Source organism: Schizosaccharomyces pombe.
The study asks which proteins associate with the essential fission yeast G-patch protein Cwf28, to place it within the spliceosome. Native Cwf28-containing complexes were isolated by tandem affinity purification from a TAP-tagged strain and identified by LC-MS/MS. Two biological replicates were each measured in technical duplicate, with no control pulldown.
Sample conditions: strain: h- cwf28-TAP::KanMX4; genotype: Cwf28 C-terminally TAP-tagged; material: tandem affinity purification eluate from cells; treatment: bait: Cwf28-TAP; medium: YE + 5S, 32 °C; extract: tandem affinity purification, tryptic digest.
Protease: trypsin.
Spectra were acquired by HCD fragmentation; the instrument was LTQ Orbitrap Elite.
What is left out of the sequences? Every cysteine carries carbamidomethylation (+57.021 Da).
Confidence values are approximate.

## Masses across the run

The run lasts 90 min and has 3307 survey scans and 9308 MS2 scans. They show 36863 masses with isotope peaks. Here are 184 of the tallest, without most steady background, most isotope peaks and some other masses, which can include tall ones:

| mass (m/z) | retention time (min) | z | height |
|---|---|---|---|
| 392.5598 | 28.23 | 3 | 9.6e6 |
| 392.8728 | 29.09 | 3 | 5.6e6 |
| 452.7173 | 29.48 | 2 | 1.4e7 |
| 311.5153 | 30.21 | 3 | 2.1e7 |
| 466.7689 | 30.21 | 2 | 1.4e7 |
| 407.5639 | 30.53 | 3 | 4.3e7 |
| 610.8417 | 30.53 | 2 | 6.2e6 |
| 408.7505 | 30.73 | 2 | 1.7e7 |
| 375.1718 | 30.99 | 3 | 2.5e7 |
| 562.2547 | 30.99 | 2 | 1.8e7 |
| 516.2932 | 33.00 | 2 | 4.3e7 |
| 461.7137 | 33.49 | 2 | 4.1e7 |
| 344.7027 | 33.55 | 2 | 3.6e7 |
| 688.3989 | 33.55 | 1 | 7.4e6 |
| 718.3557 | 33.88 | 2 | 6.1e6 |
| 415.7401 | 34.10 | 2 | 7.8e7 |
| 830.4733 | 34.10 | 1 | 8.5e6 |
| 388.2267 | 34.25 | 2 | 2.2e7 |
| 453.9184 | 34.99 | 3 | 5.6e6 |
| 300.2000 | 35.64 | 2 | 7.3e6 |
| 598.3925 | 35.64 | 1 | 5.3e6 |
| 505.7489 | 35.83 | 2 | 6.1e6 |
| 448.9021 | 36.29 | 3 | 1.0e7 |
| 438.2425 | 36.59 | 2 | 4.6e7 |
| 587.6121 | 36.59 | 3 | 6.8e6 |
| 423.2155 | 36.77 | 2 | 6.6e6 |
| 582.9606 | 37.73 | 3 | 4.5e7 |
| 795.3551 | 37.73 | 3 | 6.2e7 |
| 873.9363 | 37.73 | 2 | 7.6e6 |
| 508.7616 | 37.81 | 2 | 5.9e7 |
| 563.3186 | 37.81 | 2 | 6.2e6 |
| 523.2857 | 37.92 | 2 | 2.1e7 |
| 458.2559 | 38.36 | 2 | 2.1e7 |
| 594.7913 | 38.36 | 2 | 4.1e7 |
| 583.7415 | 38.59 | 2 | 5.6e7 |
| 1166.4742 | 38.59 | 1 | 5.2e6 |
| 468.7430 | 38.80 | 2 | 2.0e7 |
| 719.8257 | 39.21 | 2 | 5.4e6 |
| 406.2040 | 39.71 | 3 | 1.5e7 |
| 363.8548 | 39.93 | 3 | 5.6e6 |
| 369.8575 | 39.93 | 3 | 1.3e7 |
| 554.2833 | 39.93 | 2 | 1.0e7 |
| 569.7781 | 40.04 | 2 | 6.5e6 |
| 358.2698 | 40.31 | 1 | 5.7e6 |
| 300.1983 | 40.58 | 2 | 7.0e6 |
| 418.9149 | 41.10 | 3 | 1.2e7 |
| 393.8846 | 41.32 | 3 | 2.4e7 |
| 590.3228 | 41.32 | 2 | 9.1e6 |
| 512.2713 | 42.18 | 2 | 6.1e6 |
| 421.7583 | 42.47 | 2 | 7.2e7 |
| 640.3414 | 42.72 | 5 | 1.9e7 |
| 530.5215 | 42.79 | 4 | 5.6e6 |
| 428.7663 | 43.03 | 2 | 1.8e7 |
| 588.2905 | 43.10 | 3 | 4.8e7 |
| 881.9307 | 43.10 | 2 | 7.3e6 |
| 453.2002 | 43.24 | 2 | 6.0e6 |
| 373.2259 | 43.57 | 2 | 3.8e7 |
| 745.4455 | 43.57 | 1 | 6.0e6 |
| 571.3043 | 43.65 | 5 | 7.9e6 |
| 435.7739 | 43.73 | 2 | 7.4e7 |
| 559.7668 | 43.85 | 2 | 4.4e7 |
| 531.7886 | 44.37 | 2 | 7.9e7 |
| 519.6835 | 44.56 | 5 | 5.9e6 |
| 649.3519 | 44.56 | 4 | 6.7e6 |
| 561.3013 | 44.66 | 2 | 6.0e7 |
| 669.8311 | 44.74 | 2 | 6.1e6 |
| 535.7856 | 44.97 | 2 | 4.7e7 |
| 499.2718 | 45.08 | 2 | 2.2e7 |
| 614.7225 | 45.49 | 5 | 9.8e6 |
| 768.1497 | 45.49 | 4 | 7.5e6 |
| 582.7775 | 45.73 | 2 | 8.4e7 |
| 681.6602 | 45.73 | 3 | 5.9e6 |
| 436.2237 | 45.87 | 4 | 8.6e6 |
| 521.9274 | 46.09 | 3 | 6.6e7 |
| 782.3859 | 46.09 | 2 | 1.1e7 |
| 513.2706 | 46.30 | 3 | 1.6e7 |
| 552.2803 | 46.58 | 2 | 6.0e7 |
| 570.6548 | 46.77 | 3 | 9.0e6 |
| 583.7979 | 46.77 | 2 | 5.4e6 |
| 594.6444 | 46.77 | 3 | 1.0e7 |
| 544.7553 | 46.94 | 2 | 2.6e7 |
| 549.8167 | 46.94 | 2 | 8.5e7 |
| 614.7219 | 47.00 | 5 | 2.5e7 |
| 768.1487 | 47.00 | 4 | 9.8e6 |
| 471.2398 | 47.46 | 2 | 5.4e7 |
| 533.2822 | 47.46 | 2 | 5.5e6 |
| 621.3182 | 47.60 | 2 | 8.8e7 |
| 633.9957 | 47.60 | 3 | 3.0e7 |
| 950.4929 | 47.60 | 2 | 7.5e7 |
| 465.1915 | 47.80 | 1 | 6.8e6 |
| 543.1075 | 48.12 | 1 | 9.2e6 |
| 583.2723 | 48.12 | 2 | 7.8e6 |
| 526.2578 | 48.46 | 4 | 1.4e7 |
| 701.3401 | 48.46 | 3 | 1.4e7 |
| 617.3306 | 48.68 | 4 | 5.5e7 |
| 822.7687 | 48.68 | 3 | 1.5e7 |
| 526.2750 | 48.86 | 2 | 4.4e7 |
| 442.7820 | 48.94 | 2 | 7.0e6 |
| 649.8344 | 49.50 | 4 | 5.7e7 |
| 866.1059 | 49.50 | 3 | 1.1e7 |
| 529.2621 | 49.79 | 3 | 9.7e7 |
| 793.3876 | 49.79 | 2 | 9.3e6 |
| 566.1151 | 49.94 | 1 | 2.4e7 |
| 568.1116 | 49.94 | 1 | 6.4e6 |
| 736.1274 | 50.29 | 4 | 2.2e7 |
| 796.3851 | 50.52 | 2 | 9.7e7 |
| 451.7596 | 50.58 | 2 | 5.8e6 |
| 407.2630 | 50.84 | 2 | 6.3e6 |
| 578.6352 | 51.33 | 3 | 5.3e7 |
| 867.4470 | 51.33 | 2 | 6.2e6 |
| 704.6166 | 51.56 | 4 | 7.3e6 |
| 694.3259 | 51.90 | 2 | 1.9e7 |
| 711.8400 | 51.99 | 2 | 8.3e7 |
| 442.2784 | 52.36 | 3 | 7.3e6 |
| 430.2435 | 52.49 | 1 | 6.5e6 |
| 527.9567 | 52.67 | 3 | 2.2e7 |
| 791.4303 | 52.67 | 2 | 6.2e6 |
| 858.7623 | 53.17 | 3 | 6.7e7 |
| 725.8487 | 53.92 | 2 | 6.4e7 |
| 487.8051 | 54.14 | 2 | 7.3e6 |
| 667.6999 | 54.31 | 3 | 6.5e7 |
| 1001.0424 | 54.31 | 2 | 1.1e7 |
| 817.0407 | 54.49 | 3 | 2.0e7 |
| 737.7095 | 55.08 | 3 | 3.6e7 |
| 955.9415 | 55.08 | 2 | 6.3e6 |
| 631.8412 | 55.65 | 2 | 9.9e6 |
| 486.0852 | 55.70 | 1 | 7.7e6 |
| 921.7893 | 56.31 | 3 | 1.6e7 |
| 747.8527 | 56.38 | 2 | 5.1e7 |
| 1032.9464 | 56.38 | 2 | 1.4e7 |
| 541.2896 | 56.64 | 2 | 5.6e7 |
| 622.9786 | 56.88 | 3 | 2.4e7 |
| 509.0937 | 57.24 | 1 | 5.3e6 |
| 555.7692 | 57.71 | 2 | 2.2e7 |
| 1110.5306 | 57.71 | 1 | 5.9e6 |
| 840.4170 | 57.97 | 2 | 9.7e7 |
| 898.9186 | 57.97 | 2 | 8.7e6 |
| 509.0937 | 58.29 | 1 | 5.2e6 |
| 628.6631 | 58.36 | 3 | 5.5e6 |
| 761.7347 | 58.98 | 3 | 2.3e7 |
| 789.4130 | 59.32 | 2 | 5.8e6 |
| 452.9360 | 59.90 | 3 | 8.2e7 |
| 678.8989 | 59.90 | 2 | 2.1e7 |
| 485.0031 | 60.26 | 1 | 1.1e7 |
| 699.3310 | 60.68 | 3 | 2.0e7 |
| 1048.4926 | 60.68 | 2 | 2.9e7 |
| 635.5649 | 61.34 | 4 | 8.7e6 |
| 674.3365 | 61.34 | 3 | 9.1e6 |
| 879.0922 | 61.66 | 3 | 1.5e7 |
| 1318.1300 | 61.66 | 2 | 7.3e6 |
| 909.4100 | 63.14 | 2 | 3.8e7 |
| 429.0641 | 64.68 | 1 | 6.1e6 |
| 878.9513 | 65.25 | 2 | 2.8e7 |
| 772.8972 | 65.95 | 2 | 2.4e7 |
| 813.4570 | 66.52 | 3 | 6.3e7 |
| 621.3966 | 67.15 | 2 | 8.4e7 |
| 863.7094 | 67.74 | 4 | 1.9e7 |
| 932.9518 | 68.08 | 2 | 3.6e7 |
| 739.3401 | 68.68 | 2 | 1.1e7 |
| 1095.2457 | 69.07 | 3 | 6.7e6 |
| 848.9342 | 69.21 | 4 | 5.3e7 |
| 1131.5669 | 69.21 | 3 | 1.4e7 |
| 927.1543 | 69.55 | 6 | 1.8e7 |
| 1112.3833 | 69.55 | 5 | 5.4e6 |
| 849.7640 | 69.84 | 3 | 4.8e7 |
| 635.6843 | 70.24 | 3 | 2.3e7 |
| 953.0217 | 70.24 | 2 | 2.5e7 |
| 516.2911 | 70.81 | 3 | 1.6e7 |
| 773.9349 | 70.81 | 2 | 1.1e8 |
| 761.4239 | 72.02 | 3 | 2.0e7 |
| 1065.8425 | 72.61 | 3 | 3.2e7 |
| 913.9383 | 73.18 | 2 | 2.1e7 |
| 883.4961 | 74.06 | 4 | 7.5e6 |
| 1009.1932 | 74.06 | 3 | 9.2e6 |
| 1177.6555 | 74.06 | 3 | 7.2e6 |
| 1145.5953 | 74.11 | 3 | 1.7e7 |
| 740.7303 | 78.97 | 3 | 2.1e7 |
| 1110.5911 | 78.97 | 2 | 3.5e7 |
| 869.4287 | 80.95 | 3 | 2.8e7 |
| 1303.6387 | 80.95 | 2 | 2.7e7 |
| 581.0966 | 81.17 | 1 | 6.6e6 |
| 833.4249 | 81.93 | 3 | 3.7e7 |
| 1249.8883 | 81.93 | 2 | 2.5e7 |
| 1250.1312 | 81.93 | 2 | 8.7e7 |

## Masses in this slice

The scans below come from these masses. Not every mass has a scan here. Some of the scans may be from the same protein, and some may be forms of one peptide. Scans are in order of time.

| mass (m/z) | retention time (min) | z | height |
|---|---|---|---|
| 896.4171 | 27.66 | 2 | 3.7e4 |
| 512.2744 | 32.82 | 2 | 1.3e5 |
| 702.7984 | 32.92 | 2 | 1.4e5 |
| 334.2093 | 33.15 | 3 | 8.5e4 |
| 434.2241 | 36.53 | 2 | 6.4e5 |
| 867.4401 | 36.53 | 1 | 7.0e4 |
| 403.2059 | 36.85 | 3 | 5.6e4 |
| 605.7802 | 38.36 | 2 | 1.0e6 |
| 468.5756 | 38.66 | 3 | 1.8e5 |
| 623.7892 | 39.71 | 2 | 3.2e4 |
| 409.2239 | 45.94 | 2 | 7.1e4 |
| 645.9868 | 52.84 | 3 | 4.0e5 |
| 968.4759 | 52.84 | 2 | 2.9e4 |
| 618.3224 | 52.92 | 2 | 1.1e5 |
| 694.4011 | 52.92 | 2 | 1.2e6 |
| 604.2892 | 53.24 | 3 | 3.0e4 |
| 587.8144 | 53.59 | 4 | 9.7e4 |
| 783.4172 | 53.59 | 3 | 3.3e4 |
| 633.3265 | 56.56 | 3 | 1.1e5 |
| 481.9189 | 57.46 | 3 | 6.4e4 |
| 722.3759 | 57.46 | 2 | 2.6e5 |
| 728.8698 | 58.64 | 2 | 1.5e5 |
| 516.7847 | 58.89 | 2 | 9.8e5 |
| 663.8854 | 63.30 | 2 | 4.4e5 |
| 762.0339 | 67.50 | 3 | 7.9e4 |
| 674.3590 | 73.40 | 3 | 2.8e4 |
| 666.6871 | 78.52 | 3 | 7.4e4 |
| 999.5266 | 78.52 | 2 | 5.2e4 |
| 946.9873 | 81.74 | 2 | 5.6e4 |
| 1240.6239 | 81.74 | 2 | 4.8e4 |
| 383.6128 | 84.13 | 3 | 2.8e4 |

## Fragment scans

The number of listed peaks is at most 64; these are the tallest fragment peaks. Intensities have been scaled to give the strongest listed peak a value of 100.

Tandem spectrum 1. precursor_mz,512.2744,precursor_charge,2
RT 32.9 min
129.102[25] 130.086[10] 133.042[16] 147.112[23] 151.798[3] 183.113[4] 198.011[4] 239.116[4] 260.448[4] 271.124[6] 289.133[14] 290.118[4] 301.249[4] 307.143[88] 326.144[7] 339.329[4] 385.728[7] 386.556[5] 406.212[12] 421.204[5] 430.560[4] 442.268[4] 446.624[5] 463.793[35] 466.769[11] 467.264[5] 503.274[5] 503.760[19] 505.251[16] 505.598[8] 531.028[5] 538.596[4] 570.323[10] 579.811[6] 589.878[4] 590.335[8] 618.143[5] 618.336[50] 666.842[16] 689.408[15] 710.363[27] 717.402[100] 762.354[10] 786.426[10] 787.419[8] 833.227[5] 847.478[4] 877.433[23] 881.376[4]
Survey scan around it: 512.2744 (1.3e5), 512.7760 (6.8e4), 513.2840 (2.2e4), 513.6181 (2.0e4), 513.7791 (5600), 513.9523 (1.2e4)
Leading candidate: RYANIVCK
Match probability: 0.98
Matched peaks: y1-18 (129.102) | y1-17 (130.086) | immonium C(cam) (133.042) | y1 (147.112) | y2-18 (289.133) | y2-17 (290.118) | y2 (307.143) | y3 (406.212) | prec-17(2+) (503.760) | b4 (505.251) | b5 (618.336) | a6 (689.408) | b6 (717.402) | b7 (877.433)

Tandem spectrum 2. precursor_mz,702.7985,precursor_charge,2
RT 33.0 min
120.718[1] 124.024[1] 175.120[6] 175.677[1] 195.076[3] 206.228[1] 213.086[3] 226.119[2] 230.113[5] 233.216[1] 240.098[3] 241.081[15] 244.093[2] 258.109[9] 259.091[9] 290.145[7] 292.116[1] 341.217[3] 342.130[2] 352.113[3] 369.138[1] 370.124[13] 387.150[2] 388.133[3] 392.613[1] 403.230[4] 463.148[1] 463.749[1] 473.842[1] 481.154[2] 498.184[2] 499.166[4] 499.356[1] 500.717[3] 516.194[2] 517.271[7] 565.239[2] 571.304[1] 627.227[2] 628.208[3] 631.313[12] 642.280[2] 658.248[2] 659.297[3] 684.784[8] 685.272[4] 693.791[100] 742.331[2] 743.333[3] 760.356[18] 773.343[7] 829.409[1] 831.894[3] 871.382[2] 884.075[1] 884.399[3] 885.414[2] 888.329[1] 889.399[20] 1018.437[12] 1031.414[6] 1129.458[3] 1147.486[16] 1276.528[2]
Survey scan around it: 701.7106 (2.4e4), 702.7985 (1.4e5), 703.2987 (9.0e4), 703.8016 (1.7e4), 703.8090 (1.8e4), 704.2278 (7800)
Leading candidate: QEEEEENNLDR
Match probability: 0.99
Matched peaks: y1 (175.120) | a2 (230.113) | b2-18 (240.098) | b2-17 (241.081) | internal-EN (244.093) | b2 (258.109) | internal-EE (259.091) | y2 (290.145) | b3-18 (369.138) | b3-17 (370.124) | b3 (387.150) | internal-EEE (388.133) | y3 (403.230) | b4-18 (498.184) | b4-17 (499.166) | y8-18(2+) (500.717) | b4 (516.194) | y4 (517.271) | y9-18(2+) (565.239) | b5-18 (627.227) | b5-17 (628.208) | y5 (631.313) | prec-18(2+) (693.791) | y6-17 (743.333) | y6 (760.356) | y7-18 (871.382) | b7 (888.329) | y7 (889.399) | y8 (1018.437) | y9 (1147.486) | y10 (1276.528)

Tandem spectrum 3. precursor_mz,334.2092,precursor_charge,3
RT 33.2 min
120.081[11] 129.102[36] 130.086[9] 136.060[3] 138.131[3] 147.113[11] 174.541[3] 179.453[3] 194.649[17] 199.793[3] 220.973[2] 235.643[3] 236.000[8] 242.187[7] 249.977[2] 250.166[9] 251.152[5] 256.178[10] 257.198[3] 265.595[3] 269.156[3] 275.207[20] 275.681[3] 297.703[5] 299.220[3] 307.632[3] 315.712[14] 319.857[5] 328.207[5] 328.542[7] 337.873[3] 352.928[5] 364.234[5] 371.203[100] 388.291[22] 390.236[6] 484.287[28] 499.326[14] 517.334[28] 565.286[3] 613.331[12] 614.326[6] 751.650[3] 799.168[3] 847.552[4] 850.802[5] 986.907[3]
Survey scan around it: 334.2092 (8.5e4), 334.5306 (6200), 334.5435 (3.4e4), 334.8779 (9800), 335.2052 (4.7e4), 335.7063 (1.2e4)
Leading candidate: RVDIELKK
Match probability: 0.99
Matched peaks: b2-17(2+) (120.081) | y1-18 (129.102) | y1-17 (130.086) | y1 (147.113) | y3(2+) (194.649) | internal-LK (242.187) | y4-18(2+) (250.166) | b2 (256.178) | y2-18 (257.198) | y2 (275.207) | y5(2+) (315.712) | prec-18(3+) (328.207) | b3 (371.203) | y3 (388.291) | b4 (484.287) | y4-18 (499.326) | y4 (517.334) | b5 (613.331)

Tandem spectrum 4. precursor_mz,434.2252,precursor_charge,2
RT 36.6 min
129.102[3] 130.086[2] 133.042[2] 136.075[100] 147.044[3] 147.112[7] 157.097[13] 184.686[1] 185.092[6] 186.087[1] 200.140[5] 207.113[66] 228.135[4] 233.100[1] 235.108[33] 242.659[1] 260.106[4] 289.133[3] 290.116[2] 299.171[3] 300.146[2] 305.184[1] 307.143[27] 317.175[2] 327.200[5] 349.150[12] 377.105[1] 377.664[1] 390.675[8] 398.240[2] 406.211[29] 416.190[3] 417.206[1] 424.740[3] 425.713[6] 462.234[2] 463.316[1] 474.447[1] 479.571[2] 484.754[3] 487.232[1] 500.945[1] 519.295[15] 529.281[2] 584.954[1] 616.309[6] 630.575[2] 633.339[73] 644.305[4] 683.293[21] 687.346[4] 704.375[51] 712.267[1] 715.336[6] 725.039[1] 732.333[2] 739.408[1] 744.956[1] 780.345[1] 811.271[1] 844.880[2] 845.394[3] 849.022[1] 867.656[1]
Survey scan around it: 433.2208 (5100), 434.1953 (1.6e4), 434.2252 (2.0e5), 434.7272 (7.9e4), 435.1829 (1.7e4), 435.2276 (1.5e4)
Compared with scan 1, this peptide measures about 156.10 Da lighter. The peaks in common include scan 1's y1, y2 and y3. Shifted by that mass: scan 1's b4 to 349.150 (b3 here), b5 to 462.234 (b4 here).
Leading candidate: YANIVCK
Match probability: 0.99
Matched peaks: y1-18 (129.102) | y1-17 (130.086) | immonium C(cam) (133.042) | immonium Y (136.075) | y1 (147.112) | internal-AN (186.087) | internal-NI-28 (200.140) | a2 (207.113) | internal-NI (228.135) | b2 (235.108) | internal-VC (260.106) | y2-18 (289.133) | y2-17 (290.116) | internal-ANI (299.171) | y2 (307.143) | y5(2+) (317.175) | internal-NIV (327.200) | b3 (349.150) | internal-ANIV (398.240) | y3 (406.211) | prec-17(2+) (425.713) | b4 (462.234) | internal-NIVC (487.232) | y4 (519.295) | y5-17 (616.309) | y5 (633.339) | y6-17 (687.346) | y6 (704.375)

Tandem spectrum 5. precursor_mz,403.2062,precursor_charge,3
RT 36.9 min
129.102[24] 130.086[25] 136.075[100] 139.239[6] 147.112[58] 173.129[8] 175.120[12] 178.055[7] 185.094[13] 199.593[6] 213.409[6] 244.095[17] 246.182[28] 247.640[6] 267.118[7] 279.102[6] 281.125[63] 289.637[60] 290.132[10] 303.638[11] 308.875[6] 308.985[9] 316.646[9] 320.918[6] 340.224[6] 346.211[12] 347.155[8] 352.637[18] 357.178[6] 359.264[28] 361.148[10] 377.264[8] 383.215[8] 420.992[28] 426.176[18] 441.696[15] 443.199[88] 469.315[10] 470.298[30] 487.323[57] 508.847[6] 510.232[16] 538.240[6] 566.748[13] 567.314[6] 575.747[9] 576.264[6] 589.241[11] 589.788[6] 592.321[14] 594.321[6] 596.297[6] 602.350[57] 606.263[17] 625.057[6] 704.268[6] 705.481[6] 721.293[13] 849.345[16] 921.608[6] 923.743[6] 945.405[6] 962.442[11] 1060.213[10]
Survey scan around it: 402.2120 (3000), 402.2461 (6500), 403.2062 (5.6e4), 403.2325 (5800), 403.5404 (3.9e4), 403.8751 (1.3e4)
Leading candidate: GRDNYDQLVK
Match probability: 0.99
Matched peaks: y1-18 (129.102) | y1-17 (130.086) | immonium Y (136.075) | y1 (147.112) | internal-DQ (244.095) | y2 (246.182) | b5(2+) (303.638) | b6-17(2+) (352.637) | internal-DQL (357.178) | y3 (359.264) | b6(2+) (361.148) | y6(2+) (383.215) | b4-17 (426.176) | b4 (443.199) | y4-18 (469.315) | y4-17 (470.298) | y4 (487.323) | b5-17 (589.241) | y5 (602.350) | b5 (606.263) | b6-17 (704.268) | b6 (721.293) | b7 (849.345) | b8-17 (945.405) | b8 (962.442)

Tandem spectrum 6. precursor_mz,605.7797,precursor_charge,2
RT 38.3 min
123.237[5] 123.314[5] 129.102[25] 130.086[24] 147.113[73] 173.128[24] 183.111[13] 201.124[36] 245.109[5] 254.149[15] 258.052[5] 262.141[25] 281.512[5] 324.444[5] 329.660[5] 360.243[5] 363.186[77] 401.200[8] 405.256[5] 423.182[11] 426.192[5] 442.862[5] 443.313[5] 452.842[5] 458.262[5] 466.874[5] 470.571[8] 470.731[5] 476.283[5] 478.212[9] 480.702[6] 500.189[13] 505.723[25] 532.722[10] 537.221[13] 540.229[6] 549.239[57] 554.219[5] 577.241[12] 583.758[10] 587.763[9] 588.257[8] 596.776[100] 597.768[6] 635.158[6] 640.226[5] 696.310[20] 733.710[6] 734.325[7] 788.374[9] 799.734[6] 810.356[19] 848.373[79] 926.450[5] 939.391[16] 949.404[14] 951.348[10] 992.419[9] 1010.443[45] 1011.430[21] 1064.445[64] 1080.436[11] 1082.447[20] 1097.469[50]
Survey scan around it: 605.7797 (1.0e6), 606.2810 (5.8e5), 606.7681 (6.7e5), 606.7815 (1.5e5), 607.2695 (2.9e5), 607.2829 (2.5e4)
Leading candidate: not identified

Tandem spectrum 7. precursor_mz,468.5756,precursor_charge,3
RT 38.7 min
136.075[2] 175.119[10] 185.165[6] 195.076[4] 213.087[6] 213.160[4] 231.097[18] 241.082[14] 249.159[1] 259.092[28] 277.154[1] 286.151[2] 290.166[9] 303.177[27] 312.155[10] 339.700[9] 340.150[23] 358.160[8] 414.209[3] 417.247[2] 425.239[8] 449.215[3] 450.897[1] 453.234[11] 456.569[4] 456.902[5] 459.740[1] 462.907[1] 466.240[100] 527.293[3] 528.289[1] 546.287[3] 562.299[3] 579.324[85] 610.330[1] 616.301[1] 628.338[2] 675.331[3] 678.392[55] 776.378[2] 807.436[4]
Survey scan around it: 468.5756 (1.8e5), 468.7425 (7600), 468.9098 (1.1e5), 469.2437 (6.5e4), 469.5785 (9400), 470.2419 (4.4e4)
Leading candidate: RAGELTTEELER
Match probability: 0.90
Matched peaks: y1 (175.119) | y2-18 (286.151) | b4 (414.209) | y3 (417.247) | b5 (527.293) | y4 (546.287) | b6-18 (610.330) | b6 (628.338) | y5 (675.331) | y6 (776.378)
Further peaks fit a co-eluting peptide: EEVLYQR (2+), giving b2 (259.092) | y2 (303.177) | b3 (358.160) | y3 (466.240) | y4 (579.324) | y5 (678.392) | y6 (807.436)

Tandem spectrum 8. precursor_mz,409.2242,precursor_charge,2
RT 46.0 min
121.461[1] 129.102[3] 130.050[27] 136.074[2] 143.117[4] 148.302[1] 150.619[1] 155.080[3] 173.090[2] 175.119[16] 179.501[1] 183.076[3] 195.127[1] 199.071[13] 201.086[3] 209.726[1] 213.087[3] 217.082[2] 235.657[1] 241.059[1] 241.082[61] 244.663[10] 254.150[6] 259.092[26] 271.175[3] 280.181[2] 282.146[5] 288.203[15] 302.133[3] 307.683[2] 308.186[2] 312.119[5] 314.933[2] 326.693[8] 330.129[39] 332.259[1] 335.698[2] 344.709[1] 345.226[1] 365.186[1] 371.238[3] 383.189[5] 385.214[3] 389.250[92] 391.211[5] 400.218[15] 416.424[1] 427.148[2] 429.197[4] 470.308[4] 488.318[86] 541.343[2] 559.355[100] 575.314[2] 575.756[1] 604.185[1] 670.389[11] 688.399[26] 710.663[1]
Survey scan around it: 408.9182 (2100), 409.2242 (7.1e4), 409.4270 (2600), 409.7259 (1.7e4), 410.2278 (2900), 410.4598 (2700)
Leading candidate: [Acetyl]-SEAVTIR
Match probability: 0.99
Matched peaks: b1 (130.050) | internal-EA-28 (173.090) | y1 (175.119) | internal-EA-18 (183.076) | internal-EA (201.086) | y4-18(2+) (235.657) | b2-18 (241.082) | y4(2+) (244.663) | b2 (259.092) | y2-17 (271.175) | y5(2+) (280.181) | y2 (288.203) | a3 (302.133) | b3-18 (312.119) | b3 (330.129) | y6-18(2+) (335.698) | y3-18 (371.238) | y3 (389.250) | prec-18(2+) (400.218) | b4 (429.197) | y4-18 (470.308) | y4 (488.318) | y5-18 (541.343) | y5 (559.355) | y6-18 (670.389) | y6 (688.399)

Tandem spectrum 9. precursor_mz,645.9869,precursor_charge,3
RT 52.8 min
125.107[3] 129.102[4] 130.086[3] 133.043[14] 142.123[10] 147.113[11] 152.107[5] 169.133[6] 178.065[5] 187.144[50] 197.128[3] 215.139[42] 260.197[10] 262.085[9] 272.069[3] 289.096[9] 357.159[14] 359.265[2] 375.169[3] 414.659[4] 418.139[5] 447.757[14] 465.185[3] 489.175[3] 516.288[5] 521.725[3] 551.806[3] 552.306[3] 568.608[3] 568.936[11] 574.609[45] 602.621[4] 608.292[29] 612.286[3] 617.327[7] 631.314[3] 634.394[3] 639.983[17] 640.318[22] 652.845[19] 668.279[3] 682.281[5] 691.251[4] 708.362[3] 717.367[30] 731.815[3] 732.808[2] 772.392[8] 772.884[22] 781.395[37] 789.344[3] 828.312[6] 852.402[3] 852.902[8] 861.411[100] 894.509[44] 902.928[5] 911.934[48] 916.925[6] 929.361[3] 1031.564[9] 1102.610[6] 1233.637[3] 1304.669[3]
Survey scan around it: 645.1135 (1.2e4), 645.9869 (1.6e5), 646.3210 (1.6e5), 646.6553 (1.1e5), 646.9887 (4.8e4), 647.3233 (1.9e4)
Leading candidate: LTCQEAMAHPYFQVLK
Match probability: 0.99
Matched peaks: y1-18 (129.102) | y1-17 (130.086) | immonium C(cam) (133.043) | y1 (147.113) | a2 (187.144) | b2-18 (197.128) | b2 (215.139) | y2 (260.197) | internal-TC (262.085) | internal-CQ (289.096) | b3-18 (357.159) | y3 (359.265) | b3 (375.169) | internal-CQE (418.139) | y7(2+) (447.757) | internal-CQEA (489.175) | y8(2+) (516.288) | b9(2+) (521.725) | y9(2+) (551.806) | y9(2+) iso1 (552.306) | y14(3+) (574.609) | y15(3+) (608.292) | y10(2+) (617.327) | y5 (634.394) | prec-18(3+) (639.983) | prec-18(3+) iso1 (640.318) | y11(2+) (652.845) | y12-18(2+) (708.362) | y12(2+) (717.367) | y13-18(2+) (772.392) | y13-17(2+) (772.884) | y13(2+) (781.395) | b13(2+) (789.344) | y14-18(2+) (852.402) | y14-17(2+) (852.902) | y14(2+) (861.411) | y7 (894.509) | y15-18(2+) (902.928) | y15(2+) (911.934) | y8 (1031.564) | y9 (1102.610) | y10 (1233.637)

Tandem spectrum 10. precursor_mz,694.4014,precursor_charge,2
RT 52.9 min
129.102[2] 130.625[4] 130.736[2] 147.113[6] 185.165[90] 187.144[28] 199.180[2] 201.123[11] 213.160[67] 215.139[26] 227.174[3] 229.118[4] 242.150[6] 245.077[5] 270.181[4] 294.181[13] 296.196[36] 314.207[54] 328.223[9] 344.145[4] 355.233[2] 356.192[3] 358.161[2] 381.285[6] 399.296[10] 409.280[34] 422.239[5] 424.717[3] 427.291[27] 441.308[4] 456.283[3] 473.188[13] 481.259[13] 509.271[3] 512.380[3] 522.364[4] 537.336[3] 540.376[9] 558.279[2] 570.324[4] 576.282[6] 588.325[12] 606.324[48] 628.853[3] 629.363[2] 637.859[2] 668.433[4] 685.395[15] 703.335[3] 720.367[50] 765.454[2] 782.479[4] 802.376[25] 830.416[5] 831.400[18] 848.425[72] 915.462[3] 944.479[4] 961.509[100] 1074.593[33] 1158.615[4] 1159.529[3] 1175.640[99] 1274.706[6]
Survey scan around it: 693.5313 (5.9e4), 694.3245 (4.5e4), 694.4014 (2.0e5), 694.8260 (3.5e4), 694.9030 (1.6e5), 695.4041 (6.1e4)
Leading candidate: IVTIIQNPSQFK
Match probability: 0.99
Matched peaks: y1-18 (129.102) | y1 (147.113) | a2 (185.165) | internal-TI-28 (187.144) | internal-II-28 (199.180) | internal-VT (201.123) | b2 (213.160) | internal-TI (215.139) | internal-II (227.174) | internal-IQ (242.150) | y2 (294.181) | b3-18 (296.196) | b3 (314.207) | internal-TII (328.223) | internal-IIQ (355.233) | internal-IQN (356.192) | a4 (399.296) | b4-18 (409.280) | y3 (422.239) | y7(2+) (424.717) | b4 (427.291) | internal-TIIQ (456.283) | y8(2+) (481.259) | y4 (509.271) | a5 (512.380) | b5-18 (522.364) | b5 (540.376) | y10(2+) (588.325) | y5 (606.324) | y11-18(2+) (628.853) | y11(2+) (637.859) | b6 (668.433) | prec-18(2+) (685.395) | y6-17 (703.335) | y6 (720.367) | b7-17 (765.454) | b7 (782.479) | y7-18 (830.416) | y7-17 (831.400) | y7 (848.425) | y8-17 (944.479) | y8 (961.509) | y9 (1074.593) | y10-17 (1158.615) | y10 (1175.640) | y11 (1274.706)
Further peaks fit a co-eluting peptide: DIDELPEPSNMK (2+), giving b2 (229.118) | b3 (344.145) | b4 (473.188) | y5 (576.282) | y7 (802.376) | y8 (915.462) | y10 (1159.529)

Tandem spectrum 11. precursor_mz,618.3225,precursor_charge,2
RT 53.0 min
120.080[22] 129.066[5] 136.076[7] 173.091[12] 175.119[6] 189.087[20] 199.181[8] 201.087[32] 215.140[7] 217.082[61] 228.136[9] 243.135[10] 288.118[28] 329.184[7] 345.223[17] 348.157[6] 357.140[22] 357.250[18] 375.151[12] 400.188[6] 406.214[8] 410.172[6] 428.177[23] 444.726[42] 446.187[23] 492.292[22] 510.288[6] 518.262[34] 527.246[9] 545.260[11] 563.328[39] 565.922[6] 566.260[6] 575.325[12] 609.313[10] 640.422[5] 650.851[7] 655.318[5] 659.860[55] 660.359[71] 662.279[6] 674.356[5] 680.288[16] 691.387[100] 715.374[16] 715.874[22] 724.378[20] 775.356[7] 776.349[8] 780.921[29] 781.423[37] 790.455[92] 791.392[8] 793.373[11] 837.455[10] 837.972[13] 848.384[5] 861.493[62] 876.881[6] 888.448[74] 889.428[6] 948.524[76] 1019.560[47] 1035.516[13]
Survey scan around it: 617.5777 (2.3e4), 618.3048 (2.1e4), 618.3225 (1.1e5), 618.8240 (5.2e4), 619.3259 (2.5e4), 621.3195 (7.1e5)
Leading candidate: TDASAVQAFGLR
Match probability: 0.99
Matched peaks: immonium F (120.080) | y1 (175.119) | a2 (189.087) | b2 (217.082) | internal-VQ (228.136) | b3 (288.118) | internal-ASAV (329.184) | y3 (345.223) | b4-18 (357.140) | b4 (375.151) | b5-18 (428.177) | b5 (446.187) | y4 (492.292) | y10(2+) (510.288) | b6-18 (527.246) | b6 (545.260) | y5 (563.328) | prec-18(2+) (609.313) | y6-17 (674.356) | y6 (691.387) | y7 (790.455) | y8 (861.493) | y9 (948.524) | y10 (1019.560)

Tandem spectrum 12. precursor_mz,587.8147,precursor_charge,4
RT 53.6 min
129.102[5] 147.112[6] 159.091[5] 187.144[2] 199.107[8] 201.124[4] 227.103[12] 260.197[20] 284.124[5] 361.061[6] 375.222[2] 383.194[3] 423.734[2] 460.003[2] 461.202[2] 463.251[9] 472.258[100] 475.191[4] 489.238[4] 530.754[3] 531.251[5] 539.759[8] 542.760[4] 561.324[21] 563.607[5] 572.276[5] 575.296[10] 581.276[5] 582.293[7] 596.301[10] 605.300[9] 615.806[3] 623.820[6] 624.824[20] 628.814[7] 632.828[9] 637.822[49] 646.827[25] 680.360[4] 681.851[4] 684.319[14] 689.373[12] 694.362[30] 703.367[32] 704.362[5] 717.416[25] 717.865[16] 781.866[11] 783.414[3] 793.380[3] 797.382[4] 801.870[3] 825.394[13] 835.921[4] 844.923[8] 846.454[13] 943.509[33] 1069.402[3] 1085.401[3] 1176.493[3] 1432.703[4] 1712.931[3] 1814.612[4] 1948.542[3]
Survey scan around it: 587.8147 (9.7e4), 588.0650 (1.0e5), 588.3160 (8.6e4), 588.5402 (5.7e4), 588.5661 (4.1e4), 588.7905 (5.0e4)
Leading candidate: GRDIYKDETLTIPEGVSVDIK
Match probability: 0.99
Matched peaks: y1-18 (129.102) | y1 (147.112) | internal-PE-28 (199.107) | internal-PE (227.103) | y2 (260.197) | internal-PEG (284.124) | y3 (375.222) | internal-PEGV (383.194) | y8(2+) (423.734) | y9-18(2+) (463.251) | y9(2+) (472.258) | b8(2+) (489.238) | b9-18(2+) (530.754) | b9-17(2+) (531.251) | b9(2+) (539.759) | y5 (561.324) | b10(2+) (596.301) | b5 (605.300) | b11-18(2+) (637.822) | b11(2+) (646.827) | b12-18(2+) (694.362) | b12(2+) (703.367) | y7 (717.416) | prec(3+) (783.414) | b15-18(2+) (835.921) | b15(2+) (844.923) | y8 (846.454) | y9 (943.509)

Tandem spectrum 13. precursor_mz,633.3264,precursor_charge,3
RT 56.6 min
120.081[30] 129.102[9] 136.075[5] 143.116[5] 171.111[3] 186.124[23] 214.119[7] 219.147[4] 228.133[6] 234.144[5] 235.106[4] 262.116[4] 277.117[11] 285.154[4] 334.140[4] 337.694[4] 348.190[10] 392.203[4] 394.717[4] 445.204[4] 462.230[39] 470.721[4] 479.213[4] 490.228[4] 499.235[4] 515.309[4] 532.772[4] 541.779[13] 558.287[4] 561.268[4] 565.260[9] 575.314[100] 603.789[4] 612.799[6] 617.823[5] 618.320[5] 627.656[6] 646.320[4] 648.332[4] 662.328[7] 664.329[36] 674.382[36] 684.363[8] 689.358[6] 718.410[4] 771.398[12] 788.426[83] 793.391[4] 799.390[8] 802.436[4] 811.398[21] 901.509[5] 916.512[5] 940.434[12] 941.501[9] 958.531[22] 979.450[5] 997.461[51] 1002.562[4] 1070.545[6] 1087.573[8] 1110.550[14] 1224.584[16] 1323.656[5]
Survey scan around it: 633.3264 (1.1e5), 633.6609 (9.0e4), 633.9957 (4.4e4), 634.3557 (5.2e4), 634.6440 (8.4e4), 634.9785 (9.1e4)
Leading candidate: GKYSEVFEGLNVLNNSK
Match probability: 0.99
Matched peaks: immonium F (120.081) | y1-18 (129.102) | immonium Y (136.075) | internal-GL-28 (143.116) | internal-GL (171.111) | b2 (186.124) | internal-NV (214.119) | internal-LN (228.133) | y2 (234.144) | internal-FE (277.117) | internal-GLN (285.154) | internal-FEG (334.140) | y6(2+) (337.694) | y3 (348.190) | y7(2+) (394.717) | y4-17 (445.204) | y4 (462.230) | b8(2+) (470.721) | internal-YSEV (479.213) | b9-18(2+) (490.228) | b9(2+) (499.235) | y5-17 (558.287) | b5 (565.260) | y5 (575.314) | b11-18(2+) (603.789) | b11(2+) (612.799) | y11(2+) (617.823) | y11(2+) iso1 (618.320) | prec-17(3+) (627.656) | b6-18 (646.320) | b12(2+) (662.328) | b6 (664.329) | y6 (674.382) | y7-17 (771.398) | y7 (788.426) | b7-18 (793.391) | b7 (811.398) | y8 (901.509) | b8 (940.434) | y9-17 (941.501) | y9 (958.531) | b9-18 (979.450) | b9 (997.461) | y10-17 (1070.545) | y10 (1087.573) | b10 (1110.550) | b11 (1224.584) | b12 (1323.656)

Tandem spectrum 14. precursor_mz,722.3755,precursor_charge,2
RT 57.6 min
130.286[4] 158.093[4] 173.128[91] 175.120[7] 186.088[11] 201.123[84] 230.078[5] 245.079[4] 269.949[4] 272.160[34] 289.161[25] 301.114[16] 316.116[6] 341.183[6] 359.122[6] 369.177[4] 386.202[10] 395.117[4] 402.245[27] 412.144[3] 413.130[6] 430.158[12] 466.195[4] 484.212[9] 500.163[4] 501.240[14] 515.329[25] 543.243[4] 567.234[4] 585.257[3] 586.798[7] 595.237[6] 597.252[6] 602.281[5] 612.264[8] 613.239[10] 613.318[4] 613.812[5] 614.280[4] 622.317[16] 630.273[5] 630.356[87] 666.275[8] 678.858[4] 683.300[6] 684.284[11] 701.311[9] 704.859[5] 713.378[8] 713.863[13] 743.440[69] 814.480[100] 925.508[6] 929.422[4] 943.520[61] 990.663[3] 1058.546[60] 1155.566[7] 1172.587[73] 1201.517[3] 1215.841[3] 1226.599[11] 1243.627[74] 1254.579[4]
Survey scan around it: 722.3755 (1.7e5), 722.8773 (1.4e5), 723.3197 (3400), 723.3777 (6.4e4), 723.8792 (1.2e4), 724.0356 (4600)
Leading candidate: SLANDEAIDLLNR
Match probability: 0.99
Matched peaks: y1-17 (158.093) | a2 (173.128) | y1 (175.120) | internal-AN (186.088) | b2 (201.123) | internal-ND (230.078) | internal-DE (245.079) | b3 (272.160) | y2 (289.161) | internal-AND (301.114) | internal-DEA (316.116) | internal-NDE (359.122) | b4-17 (369.177) | b4 (386.202) | y3 (402.245) | internal-ANDE (430.158) | y4 (515.329) | y10(2+) (586.798) | a6 (602.281) | b6-18 (612.264) | b6-17 (613.239) | y11(2+) (622.317) | b6 (630.273) | y5 (630.356) | y12(2+) (678.858) | b7-18 (683.300) | b7-17 (684.284) | b7 (701.311) | prec-17(2+) (713.863) | y6 (743.440) | y7 (814.480) | y8-18 (925.508) | b9 (929.422) | y8 (943.520) | y9 (1058.546) | y10-17 (1155.566) | y10 (1172.587) | y11-17 (1226.599) | y11 (1243.627)

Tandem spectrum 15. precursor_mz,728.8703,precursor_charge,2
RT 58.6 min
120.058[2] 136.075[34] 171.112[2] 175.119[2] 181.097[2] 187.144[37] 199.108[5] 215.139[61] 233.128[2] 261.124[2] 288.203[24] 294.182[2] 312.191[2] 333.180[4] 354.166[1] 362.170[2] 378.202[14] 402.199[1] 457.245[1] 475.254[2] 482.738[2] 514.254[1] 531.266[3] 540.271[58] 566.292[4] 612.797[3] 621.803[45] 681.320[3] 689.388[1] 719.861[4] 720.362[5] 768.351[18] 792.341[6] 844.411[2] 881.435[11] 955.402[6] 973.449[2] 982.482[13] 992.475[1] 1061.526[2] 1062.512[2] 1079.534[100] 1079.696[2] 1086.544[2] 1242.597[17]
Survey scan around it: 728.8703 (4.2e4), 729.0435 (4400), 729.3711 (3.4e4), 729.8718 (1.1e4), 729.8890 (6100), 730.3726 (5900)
Leading candidate: TLYPTLSDYDIR
Match probability: 0.99
Matched peaks: immonium Y (136.075) | internal-PT-28 (171.112) | y1 (175.119) | internal-PT-18 (181.097) | a2 (187.144) | internal-PT (199.108) | b2 (215.139) | internal-YP-28 (233.128) | internal-YP (261.124) | y2 (288.203) | internal-PTL-18 (294.182) | internal-PTL (312.191) | internal-YPT (362.170) | b3 (378.202) | b4-18 (457.245) | b4 (475.254) | y8-18(2+) (482.738) | y9-18(2+) (531.266) | y9(2+) (540.271) | y4 (566.292) | y10-18(2+) (612.797) | y10(2+) (621.803) | y5 (681.320) | b6 (689.388) | prec-18(2+) (719.861) | prec-17(2+) (720.362) | y6 (768.351) | y7 (881.435) | y8 (982.482) | y9-18 (1061.526) | y9-17 (1062.512) | y9 (1079.534) | y10 (1242.597)

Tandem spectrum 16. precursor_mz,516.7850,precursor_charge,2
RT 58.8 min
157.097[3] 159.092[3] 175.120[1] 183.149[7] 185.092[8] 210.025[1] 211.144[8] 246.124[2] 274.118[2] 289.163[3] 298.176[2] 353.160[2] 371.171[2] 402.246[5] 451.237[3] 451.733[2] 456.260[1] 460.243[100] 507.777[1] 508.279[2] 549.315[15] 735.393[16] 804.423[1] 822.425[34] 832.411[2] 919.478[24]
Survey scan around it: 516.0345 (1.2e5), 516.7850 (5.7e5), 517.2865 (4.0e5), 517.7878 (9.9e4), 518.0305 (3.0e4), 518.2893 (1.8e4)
Leading candidate: IPSWFLNR
Match probability: 0.99
Matched peaks: internal-PS-28 (157.097) | immonium W (159.092) | y1 (175.120) | a2 (183.149) | internal-PS (185.092) | b2 (211.144) | internal-SW-28 (246.124) | internal-SW (274.118) | y2 (289.163) | b3 (298.176) | internal-PSW-18 (353.160) | internal-PSW (371.171) | y3 (402.246) | y7-18(2+) (451.237) | y7-17(2+) (451.733) | y7(2+) (460.243) | prec-18(2+) (507.777) | prec-18(2+) iso1 (508.279) | y4 (549.315) | y5 (735.393) | y6 (822.425) | y7 (919.478)

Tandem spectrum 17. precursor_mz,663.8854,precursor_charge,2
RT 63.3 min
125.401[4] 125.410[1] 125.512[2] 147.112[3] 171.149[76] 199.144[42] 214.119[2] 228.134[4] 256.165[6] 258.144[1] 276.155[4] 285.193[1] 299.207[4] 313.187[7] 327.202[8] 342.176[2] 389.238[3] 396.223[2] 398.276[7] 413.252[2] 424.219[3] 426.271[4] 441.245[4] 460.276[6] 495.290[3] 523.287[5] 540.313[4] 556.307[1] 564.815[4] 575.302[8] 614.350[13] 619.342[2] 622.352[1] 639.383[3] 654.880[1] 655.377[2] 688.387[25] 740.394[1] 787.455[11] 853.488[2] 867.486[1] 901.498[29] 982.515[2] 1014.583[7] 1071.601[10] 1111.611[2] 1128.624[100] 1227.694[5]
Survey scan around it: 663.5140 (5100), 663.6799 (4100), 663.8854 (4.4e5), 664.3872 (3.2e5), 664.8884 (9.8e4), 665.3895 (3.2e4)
Leading candidate: VVGGLNVLDALEK
Match probability: 0.99
Matched peaks: y1 (147.112) | a2 (171.149) | b2 (199.144) | internal-NV (214.119) | internal-LN (228.134) | b3 (256.165) | y2-18 (258.144) | y2 (276.155) | a4 (285.193) | b4 (313.187) | internal-LNV (327.202) | internal-GGLN (342.176) | y3 (389.238) | a5 (398.276) | b5 (426.271) | y4 (460.276) | b6-17 (523.287) | b6 (540.313) | y11-17(2+) (556.307) | y11(2+) (564.815) | y5 (575.302) | y12(2+) (614.350) | b7-17 (622.352) | b7 (639.383) | prec-18(2+) (654.880) | prec-17(2+) (655.377) | y6 (688.387) | y7 (787.455) | b9 (867.486) | y8 (901.498) | y9 (1014.583) | y10 (1071.601) | y11 (1128.624) | y12 (1227.694)

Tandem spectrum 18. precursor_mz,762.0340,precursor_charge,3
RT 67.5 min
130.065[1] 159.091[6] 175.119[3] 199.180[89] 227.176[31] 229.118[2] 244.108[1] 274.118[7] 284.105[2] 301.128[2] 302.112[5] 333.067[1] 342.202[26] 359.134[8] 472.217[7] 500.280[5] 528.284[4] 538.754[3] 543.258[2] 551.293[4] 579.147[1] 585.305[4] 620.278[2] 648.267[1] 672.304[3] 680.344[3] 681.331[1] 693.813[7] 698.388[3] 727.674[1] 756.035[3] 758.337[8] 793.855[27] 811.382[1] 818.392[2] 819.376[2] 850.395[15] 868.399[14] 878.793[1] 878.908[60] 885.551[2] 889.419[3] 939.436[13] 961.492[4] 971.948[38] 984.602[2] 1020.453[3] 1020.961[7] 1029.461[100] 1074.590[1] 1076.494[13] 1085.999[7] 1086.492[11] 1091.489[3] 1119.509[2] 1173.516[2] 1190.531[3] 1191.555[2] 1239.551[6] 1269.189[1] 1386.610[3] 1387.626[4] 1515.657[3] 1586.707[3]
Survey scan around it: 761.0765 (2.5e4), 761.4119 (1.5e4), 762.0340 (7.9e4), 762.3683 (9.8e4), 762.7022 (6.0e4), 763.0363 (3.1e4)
Leading candidate: LIDWGLAEFYHAGMEYNVR
Match probability: 0.99
Matched peaks: immonium W (159.091) | y1 (175.119) | a2 (199.180) | b2 (227.176) | internal-ID (229.118) | internal-WG (244.108) | internal-DW-28 (274.118) | internal-YH (301.128) | internal-DW (302.112) | b3 (342.202) | internal-DWG (359.134) | internal-IDWG (472.217) | b4 (528.284) | y9(2+) (538.754) | y4 (551.293) | b5 (585.305) | y10(2+) (620.278) | y5 (680.344) | y11(2+) (693.813) | b6 (698.388) | prec-18(3+) (756.035) | y12(2+) (758.337) | y13(2+) (793.855) | y6 (811.382) | y14(2+) (850.395) | y7 (868.399) | y15(2+) (878.908) | y8 (939.436) | y16(2+) (971.948) | y17-18(2+) (1020.453) | y17-17(2+) (1020.961) | y17(2+) (1029.461) | y9 (1076.494) | y18(2+) (1085.999) | y18(2+) iso1 (1086.492) | y10 (1239.551) | y11 (1386.610) | y12 (1515.657) | y13 (1586.707)

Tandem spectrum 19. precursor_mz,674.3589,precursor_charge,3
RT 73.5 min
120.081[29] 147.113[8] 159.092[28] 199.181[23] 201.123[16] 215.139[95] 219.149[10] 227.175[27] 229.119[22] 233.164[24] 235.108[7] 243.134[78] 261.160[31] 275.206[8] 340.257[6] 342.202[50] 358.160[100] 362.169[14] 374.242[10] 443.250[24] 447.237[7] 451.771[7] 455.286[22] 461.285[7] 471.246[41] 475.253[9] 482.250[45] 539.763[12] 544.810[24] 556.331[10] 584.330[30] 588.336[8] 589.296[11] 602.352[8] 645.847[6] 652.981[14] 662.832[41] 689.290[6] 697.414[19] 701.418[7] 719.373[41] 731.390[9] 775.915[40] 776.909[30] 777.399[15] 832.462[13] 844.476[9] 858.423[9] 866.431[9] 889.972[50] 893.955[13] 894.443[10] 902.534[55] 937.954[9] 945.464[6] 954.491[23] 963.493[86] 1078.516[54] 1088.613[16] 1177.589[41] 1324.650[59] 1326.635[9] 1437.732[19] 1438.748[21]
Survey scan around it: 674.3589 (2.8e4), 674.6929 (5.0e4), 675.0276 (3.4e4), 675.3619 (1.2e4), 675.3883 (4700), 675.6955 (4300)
Leading candidate: LEDIIIFVDPFEEWKK
Match probability: 0.99
Matched peaks: immonium F (120.081) | y1 (147.113) | immonium W (159.092) | internal-II-28 (199.181) | internal-DI-28 (201.123) | a2 (215.139) | internal-II (227.175) | internal-DI (229.119) | internal-IF-28 (233.164) | b2 (243.134) | internal-IF (261.160) | y2 (275.206) | internal-III (340.257) | internal-DII (342.202) | b3 (358.160) | internal-FVD (362.169) | internal-IIF (374.242) | a4 (443.250) | internal-DIII (455.286) | y3 (461.285) | b4 (471.246) | internal-IFVD (475.253) | y7(2+) (482.250) | y8(2+) (539.763) | a5 (556.331) | b5 (584.330) | y9(2+) (589.296) | y10(2+) (662.832) | internal-PFEEW (689.290) | b6 (697.414) | y5 (719.373) | y12(2+) (775.915) | y13(2+) (832.462) | b7 (844.476) | y6 (866.431) | y14(2+) (889.972) | y15(2+) (954.491) | y7 (963.493) | y8 (1078.516) | y9 (1177.589) | y10 (1324.650) | y11 (1437.732) | y11 iso1 (1438.748)

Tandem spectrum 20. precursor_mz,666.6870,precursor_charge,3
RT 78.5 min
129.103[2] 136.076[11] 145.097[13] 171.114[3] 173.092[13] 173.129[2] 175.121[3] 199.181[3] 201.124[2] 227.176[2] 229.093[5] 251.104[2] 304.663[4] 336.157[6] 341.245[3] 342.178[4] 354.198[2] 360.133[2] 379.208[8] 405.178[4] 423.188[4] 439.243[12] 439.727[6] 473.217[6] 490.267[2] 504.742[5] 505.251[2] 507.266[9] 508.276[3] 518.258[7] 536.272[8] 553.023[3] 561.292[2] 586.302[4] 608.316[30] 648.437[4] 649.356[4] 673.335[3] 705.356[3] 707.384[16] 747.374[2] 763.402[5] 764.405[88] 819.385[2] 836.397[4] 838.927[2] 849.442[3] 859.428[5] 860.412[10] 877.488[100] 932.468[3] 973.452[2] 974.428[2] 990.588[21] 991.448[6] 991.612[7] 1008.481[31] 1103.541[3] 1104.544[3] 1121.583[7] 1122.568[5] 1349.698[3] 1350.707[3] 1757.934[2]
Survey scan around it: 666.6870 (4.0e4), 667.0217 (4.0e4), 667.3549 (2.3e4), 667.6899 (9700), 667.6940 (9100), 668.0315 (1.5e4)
Leading candidate: TAYSIINNMIIGVTQGFR
Match probability: 0.99
Matched peaks: immonium Y (136.076) | a2 (145.097) | internal-IG (171.114) | b2 (173.092) | internal-SI-28 (173.129) | y1 (175.121) | internal-II-28 (199.181) | internal-SI (201.124) | internal-II (227.176) | internal-NN (229.093) | internal-YS (251.104) | y5(2+) (304.663) | b3 (336.157) | internal-INN (342.178) | y6(2+) (354.198) | internal-NNM (360.133) | y3 (379.208) | b4-18 (405.178) | b4 (423.188) | y8(2+) (439.243) | internal-INNM (473.217) | y4 (507.266) | a5 (508.276) | b5-18 (518.258) | b5 (536.272) | y5 (608.316) | b6 (649.356) | y6 (707.384) | y7-17 (747.374) | b7 (763.402) | y7 (764.405) | b8-18 (859.428) | b8-17 (860.412) | y8 (877.488) | y9 (990.588) | b9-17 (991.448) | b9 (1008.481) | b10-17 (1104.544) | y12 (1349.698) | y12 iso1 (1350.707)

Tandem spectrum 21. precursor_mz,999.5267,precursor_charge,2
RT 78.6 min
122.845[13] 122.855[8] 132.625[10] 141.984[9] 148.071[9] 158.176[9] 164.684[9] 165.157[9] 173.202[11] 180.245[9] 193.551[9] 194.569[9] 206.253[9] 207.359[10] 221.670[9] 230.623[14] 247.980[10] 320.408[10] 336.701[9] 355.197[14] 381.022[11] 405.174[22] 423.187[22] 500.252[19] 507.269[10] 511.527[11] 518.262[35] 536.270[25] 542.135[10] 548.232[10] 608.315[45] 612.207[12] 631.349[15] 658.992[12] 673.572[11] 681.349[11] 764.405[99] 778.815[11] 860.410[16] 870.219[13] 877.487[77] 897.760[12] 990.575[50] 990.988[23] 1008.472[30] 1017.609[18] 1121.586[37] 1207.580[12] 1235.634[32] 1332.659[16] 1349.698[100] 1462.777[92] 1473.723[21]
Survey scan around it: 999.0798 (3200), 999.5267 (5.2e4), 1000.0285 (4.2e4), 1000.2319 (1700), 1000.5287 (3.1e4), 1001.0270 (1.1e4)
Same neutral mass as scan 20, at another charge and at about the same time. Shared peaks include that scan's b5, b9, y4, y5, y7, y8, y9 and y12.
Leading candidate: TAYSIINNMIIGVTQGFR
Match probability: 0.99
Matched peaks: b4-18 (405.174) | b4 (423.187) | y4 (507.269) | b5-18 (518.262) | b5 (536.270) | y5 (608.315) | b6-18 (631.349) | y7 (764.405) | b8-17 (860.410) | y8 (877.487) | y9 (990.575) | b9 (1008.472) | y12-17 (1332.659) | y12 (1349.698) | y13 (1462.777)

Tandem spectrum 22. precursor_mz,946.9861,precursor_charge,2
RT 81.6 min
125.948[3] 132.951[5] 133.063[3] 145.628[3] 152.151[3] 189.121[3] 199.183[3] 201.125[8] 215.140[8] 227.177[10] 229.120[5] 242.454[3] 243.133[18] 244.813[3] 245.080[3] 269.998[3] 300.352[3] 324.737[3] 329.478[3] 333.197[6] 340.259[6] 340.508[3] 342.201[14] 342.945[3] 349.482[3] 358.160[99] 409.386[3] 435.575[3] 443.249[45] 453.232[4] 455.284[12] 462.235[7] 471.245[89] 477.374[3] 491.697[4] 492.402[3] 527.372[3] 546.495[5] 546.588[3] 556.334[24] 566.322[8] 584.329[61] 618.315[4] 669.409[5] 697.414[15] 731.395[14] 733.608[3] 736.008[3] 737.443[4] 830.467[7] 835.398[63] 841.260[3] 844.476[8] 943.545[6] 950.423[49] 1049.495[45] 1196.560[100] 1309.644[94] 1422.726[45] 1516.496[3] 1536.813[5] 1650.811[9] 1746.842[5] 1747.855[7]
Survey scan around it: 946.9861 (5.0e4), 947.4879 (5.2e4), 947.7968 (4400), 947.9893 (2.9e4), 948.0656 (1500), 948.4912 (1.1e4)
Against scan 19, the neutral mass is about 128.10 Da lighter. Recurring here: that scan's b2, b3, b4, b5, b6 and b7. Moved by the same mass: that scan's y7 to 835.398 (y6 here), y8 to 950.423 (y7 here), y9 to 1049.495 (y8 here), y10 to 1196.560 (y9 here), y11 to 1309.644 (y10 here).
Leading candidate: LEDIIIFVDPFEEWK
Match probability: 0.99
Matched peaks: internal-DI-28 (201.125) | a2 (215.140) | internal-II (227.177) | internal-DI (229.120) | b2 (243.133) | internal-III (340.259) | internal-DII (342.201) | b3 (358.160) | a4 (443.249) | b4-18 (453.232) | internal-DIII (455.284) | y3 (462.235) | b4 (471.245) | a5 (556.334) | b5-18 (566.322) | b5 (584.329) | b6 (697.414) | y6 (835.398) | b7 (844.476) | b8 (943.545) | y7 (950.423) | y8 (1049.495) | y9 (1196.560) | y10 (1309.644) | y11 (1422.726) | b14 (1746.842) | b14 iso1 (1747.855)

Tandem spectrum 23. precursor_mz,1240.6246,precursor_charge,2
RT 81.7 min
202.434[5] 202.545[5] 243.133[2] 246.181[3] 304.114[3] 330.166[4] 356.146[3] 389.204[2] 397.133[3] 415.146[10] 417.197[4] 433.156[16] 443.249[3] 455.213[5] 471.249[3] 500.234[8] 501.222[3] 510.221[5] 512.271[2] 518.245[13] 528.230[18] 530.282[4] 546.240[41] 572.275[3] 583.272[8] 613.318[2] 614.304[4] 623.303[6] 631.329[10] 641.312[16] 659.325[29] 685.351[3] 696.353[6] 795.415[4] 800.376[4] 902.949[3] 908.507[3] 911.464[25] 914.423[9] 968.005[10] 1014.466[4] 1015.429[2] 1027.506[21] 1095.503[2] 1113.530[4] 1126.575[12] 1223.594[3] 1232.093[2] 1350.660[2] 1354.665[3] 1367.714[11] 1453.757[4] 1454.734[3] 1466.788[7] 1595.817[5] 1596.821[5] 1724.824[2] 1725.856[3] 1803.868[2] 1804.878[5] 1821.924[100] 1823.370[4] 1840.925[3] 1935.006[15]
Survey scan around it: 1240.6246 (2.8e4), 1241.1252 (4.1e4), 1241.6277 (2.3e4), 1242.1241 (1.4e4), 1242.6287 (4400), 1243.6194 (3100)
Leading candidate: no peptide assigned

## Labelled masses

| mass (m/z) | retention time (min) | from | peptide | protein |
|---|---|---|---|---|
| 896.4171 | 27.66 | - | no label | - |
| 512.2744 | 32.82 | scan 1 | RYANIVCK | rps1801 |
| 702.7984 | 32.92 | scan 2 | QEEEEENNLDR | cyp8 |
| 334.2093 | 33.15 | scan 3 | RVDIELKK | rpl902 |
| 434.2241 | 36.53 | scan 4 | YANIVCK | rps1801 |
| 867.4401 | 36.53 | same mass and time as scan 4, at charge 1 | YANIVCK | rps1801 |
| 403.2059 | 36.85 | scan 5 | GRDNYDQLVK | cka1 |
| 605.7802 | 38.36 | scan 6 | no label | - |
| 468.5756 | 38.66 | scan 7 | RAGELTTEELER | rps1801 |
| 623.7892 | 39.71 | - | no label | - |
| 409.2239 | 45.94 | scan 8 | [Acetyl]-SEAVTIR | rps2401 (or a close relative) |
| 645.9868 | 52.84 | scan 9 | LTCQEAMAHPYFQVLK | cka1 |
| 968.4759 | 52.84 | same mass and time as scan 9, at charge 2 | LTCQEAMAHPYFQVLK | cka1 |
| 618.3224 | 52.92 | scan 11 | TDASAVQAFGLR | rps2401 |
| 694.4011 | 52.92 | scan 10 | IVTIIQNPSQFK | rps1801 |
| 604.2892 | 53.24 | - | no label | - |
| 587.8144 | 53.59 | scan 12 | GRDIYKDETLTIPEGVSVDIK | rpl902 |
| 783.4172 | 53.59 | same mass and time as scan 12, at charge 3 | GRDIYKDETLTIPEGVSVDIK | rpl902 |
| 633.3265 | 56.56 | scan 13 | GKYSEVFEGLNVLNNSK | cka1 |
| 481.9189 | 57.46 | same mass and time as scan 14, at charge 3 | SLANDEAIDLLNR | cka1 |
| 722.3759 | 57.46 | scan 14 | SLANDEAIDLLNR | cka1 |
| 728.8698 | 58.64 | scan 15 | TLYPTLSDYDIR | cka1 |
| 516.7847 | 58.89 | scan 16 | IPSWFLNR | rps1801 |
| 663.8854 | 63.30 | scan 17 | VVGGLNVLDALEK | cyp8 |
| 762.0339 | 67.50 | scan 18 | LIDWGLAEFYHAGMEYNVR | cka1 |
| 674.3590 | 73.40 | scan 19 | LEDIIIFVDPFEEWKK | cyp8 |
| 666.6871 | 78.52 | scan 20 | TAYSIINNMIIGVTQGFR | rpl902 |
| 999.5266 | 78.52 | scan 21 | TAYSIINNMIIGVTQGFR | rpl902 |
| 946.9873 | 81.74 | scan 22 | LEDIIIFVDPFEEWK | cyp8 |
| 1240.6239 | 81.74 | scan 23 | no label | - |
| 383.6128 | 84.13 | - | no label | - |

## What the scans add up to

- Scans 1, 4, 7, 10 and 16: 5 peptides of Small ribosomal subunit protein uS13A (rps1801, P0CT66). These scans cover residues 39-46 and 55-86 of its 152 residues.
- Scans 2, 17, 19 and 22: 4 peptides of Peptidyl-prolyl cis-trans isomerase cyp8 (cyp8, Q09928). These scans cover residues 396-408, 423-438 and 449-459 of its 516 residues.
- Scans 3, 12, 20 and 21: 3 peptides of Large ribosomal subunit protein uL6B (rpl902, O74905). These scans cover residues 2-22, 41-48 and 70-87 of its 189 residues.
- Scans 5, 9, 13, 14, 15 and 18: 6 peptides of Casein kinase II subunit alpha (cka1, P40231). These scans cover residues 52-68, 127-138, 177-195, 239-248, 295-307 and 317-332 of its 332 residues.
- Scans 8 and 11: 2 peptides of Small ribosomal subunit protein eS24A (rps2401, O13784). These scans cover residues 2-8 and 50-61 of its 134 residues. 1 of the peptides could also come from a close relative.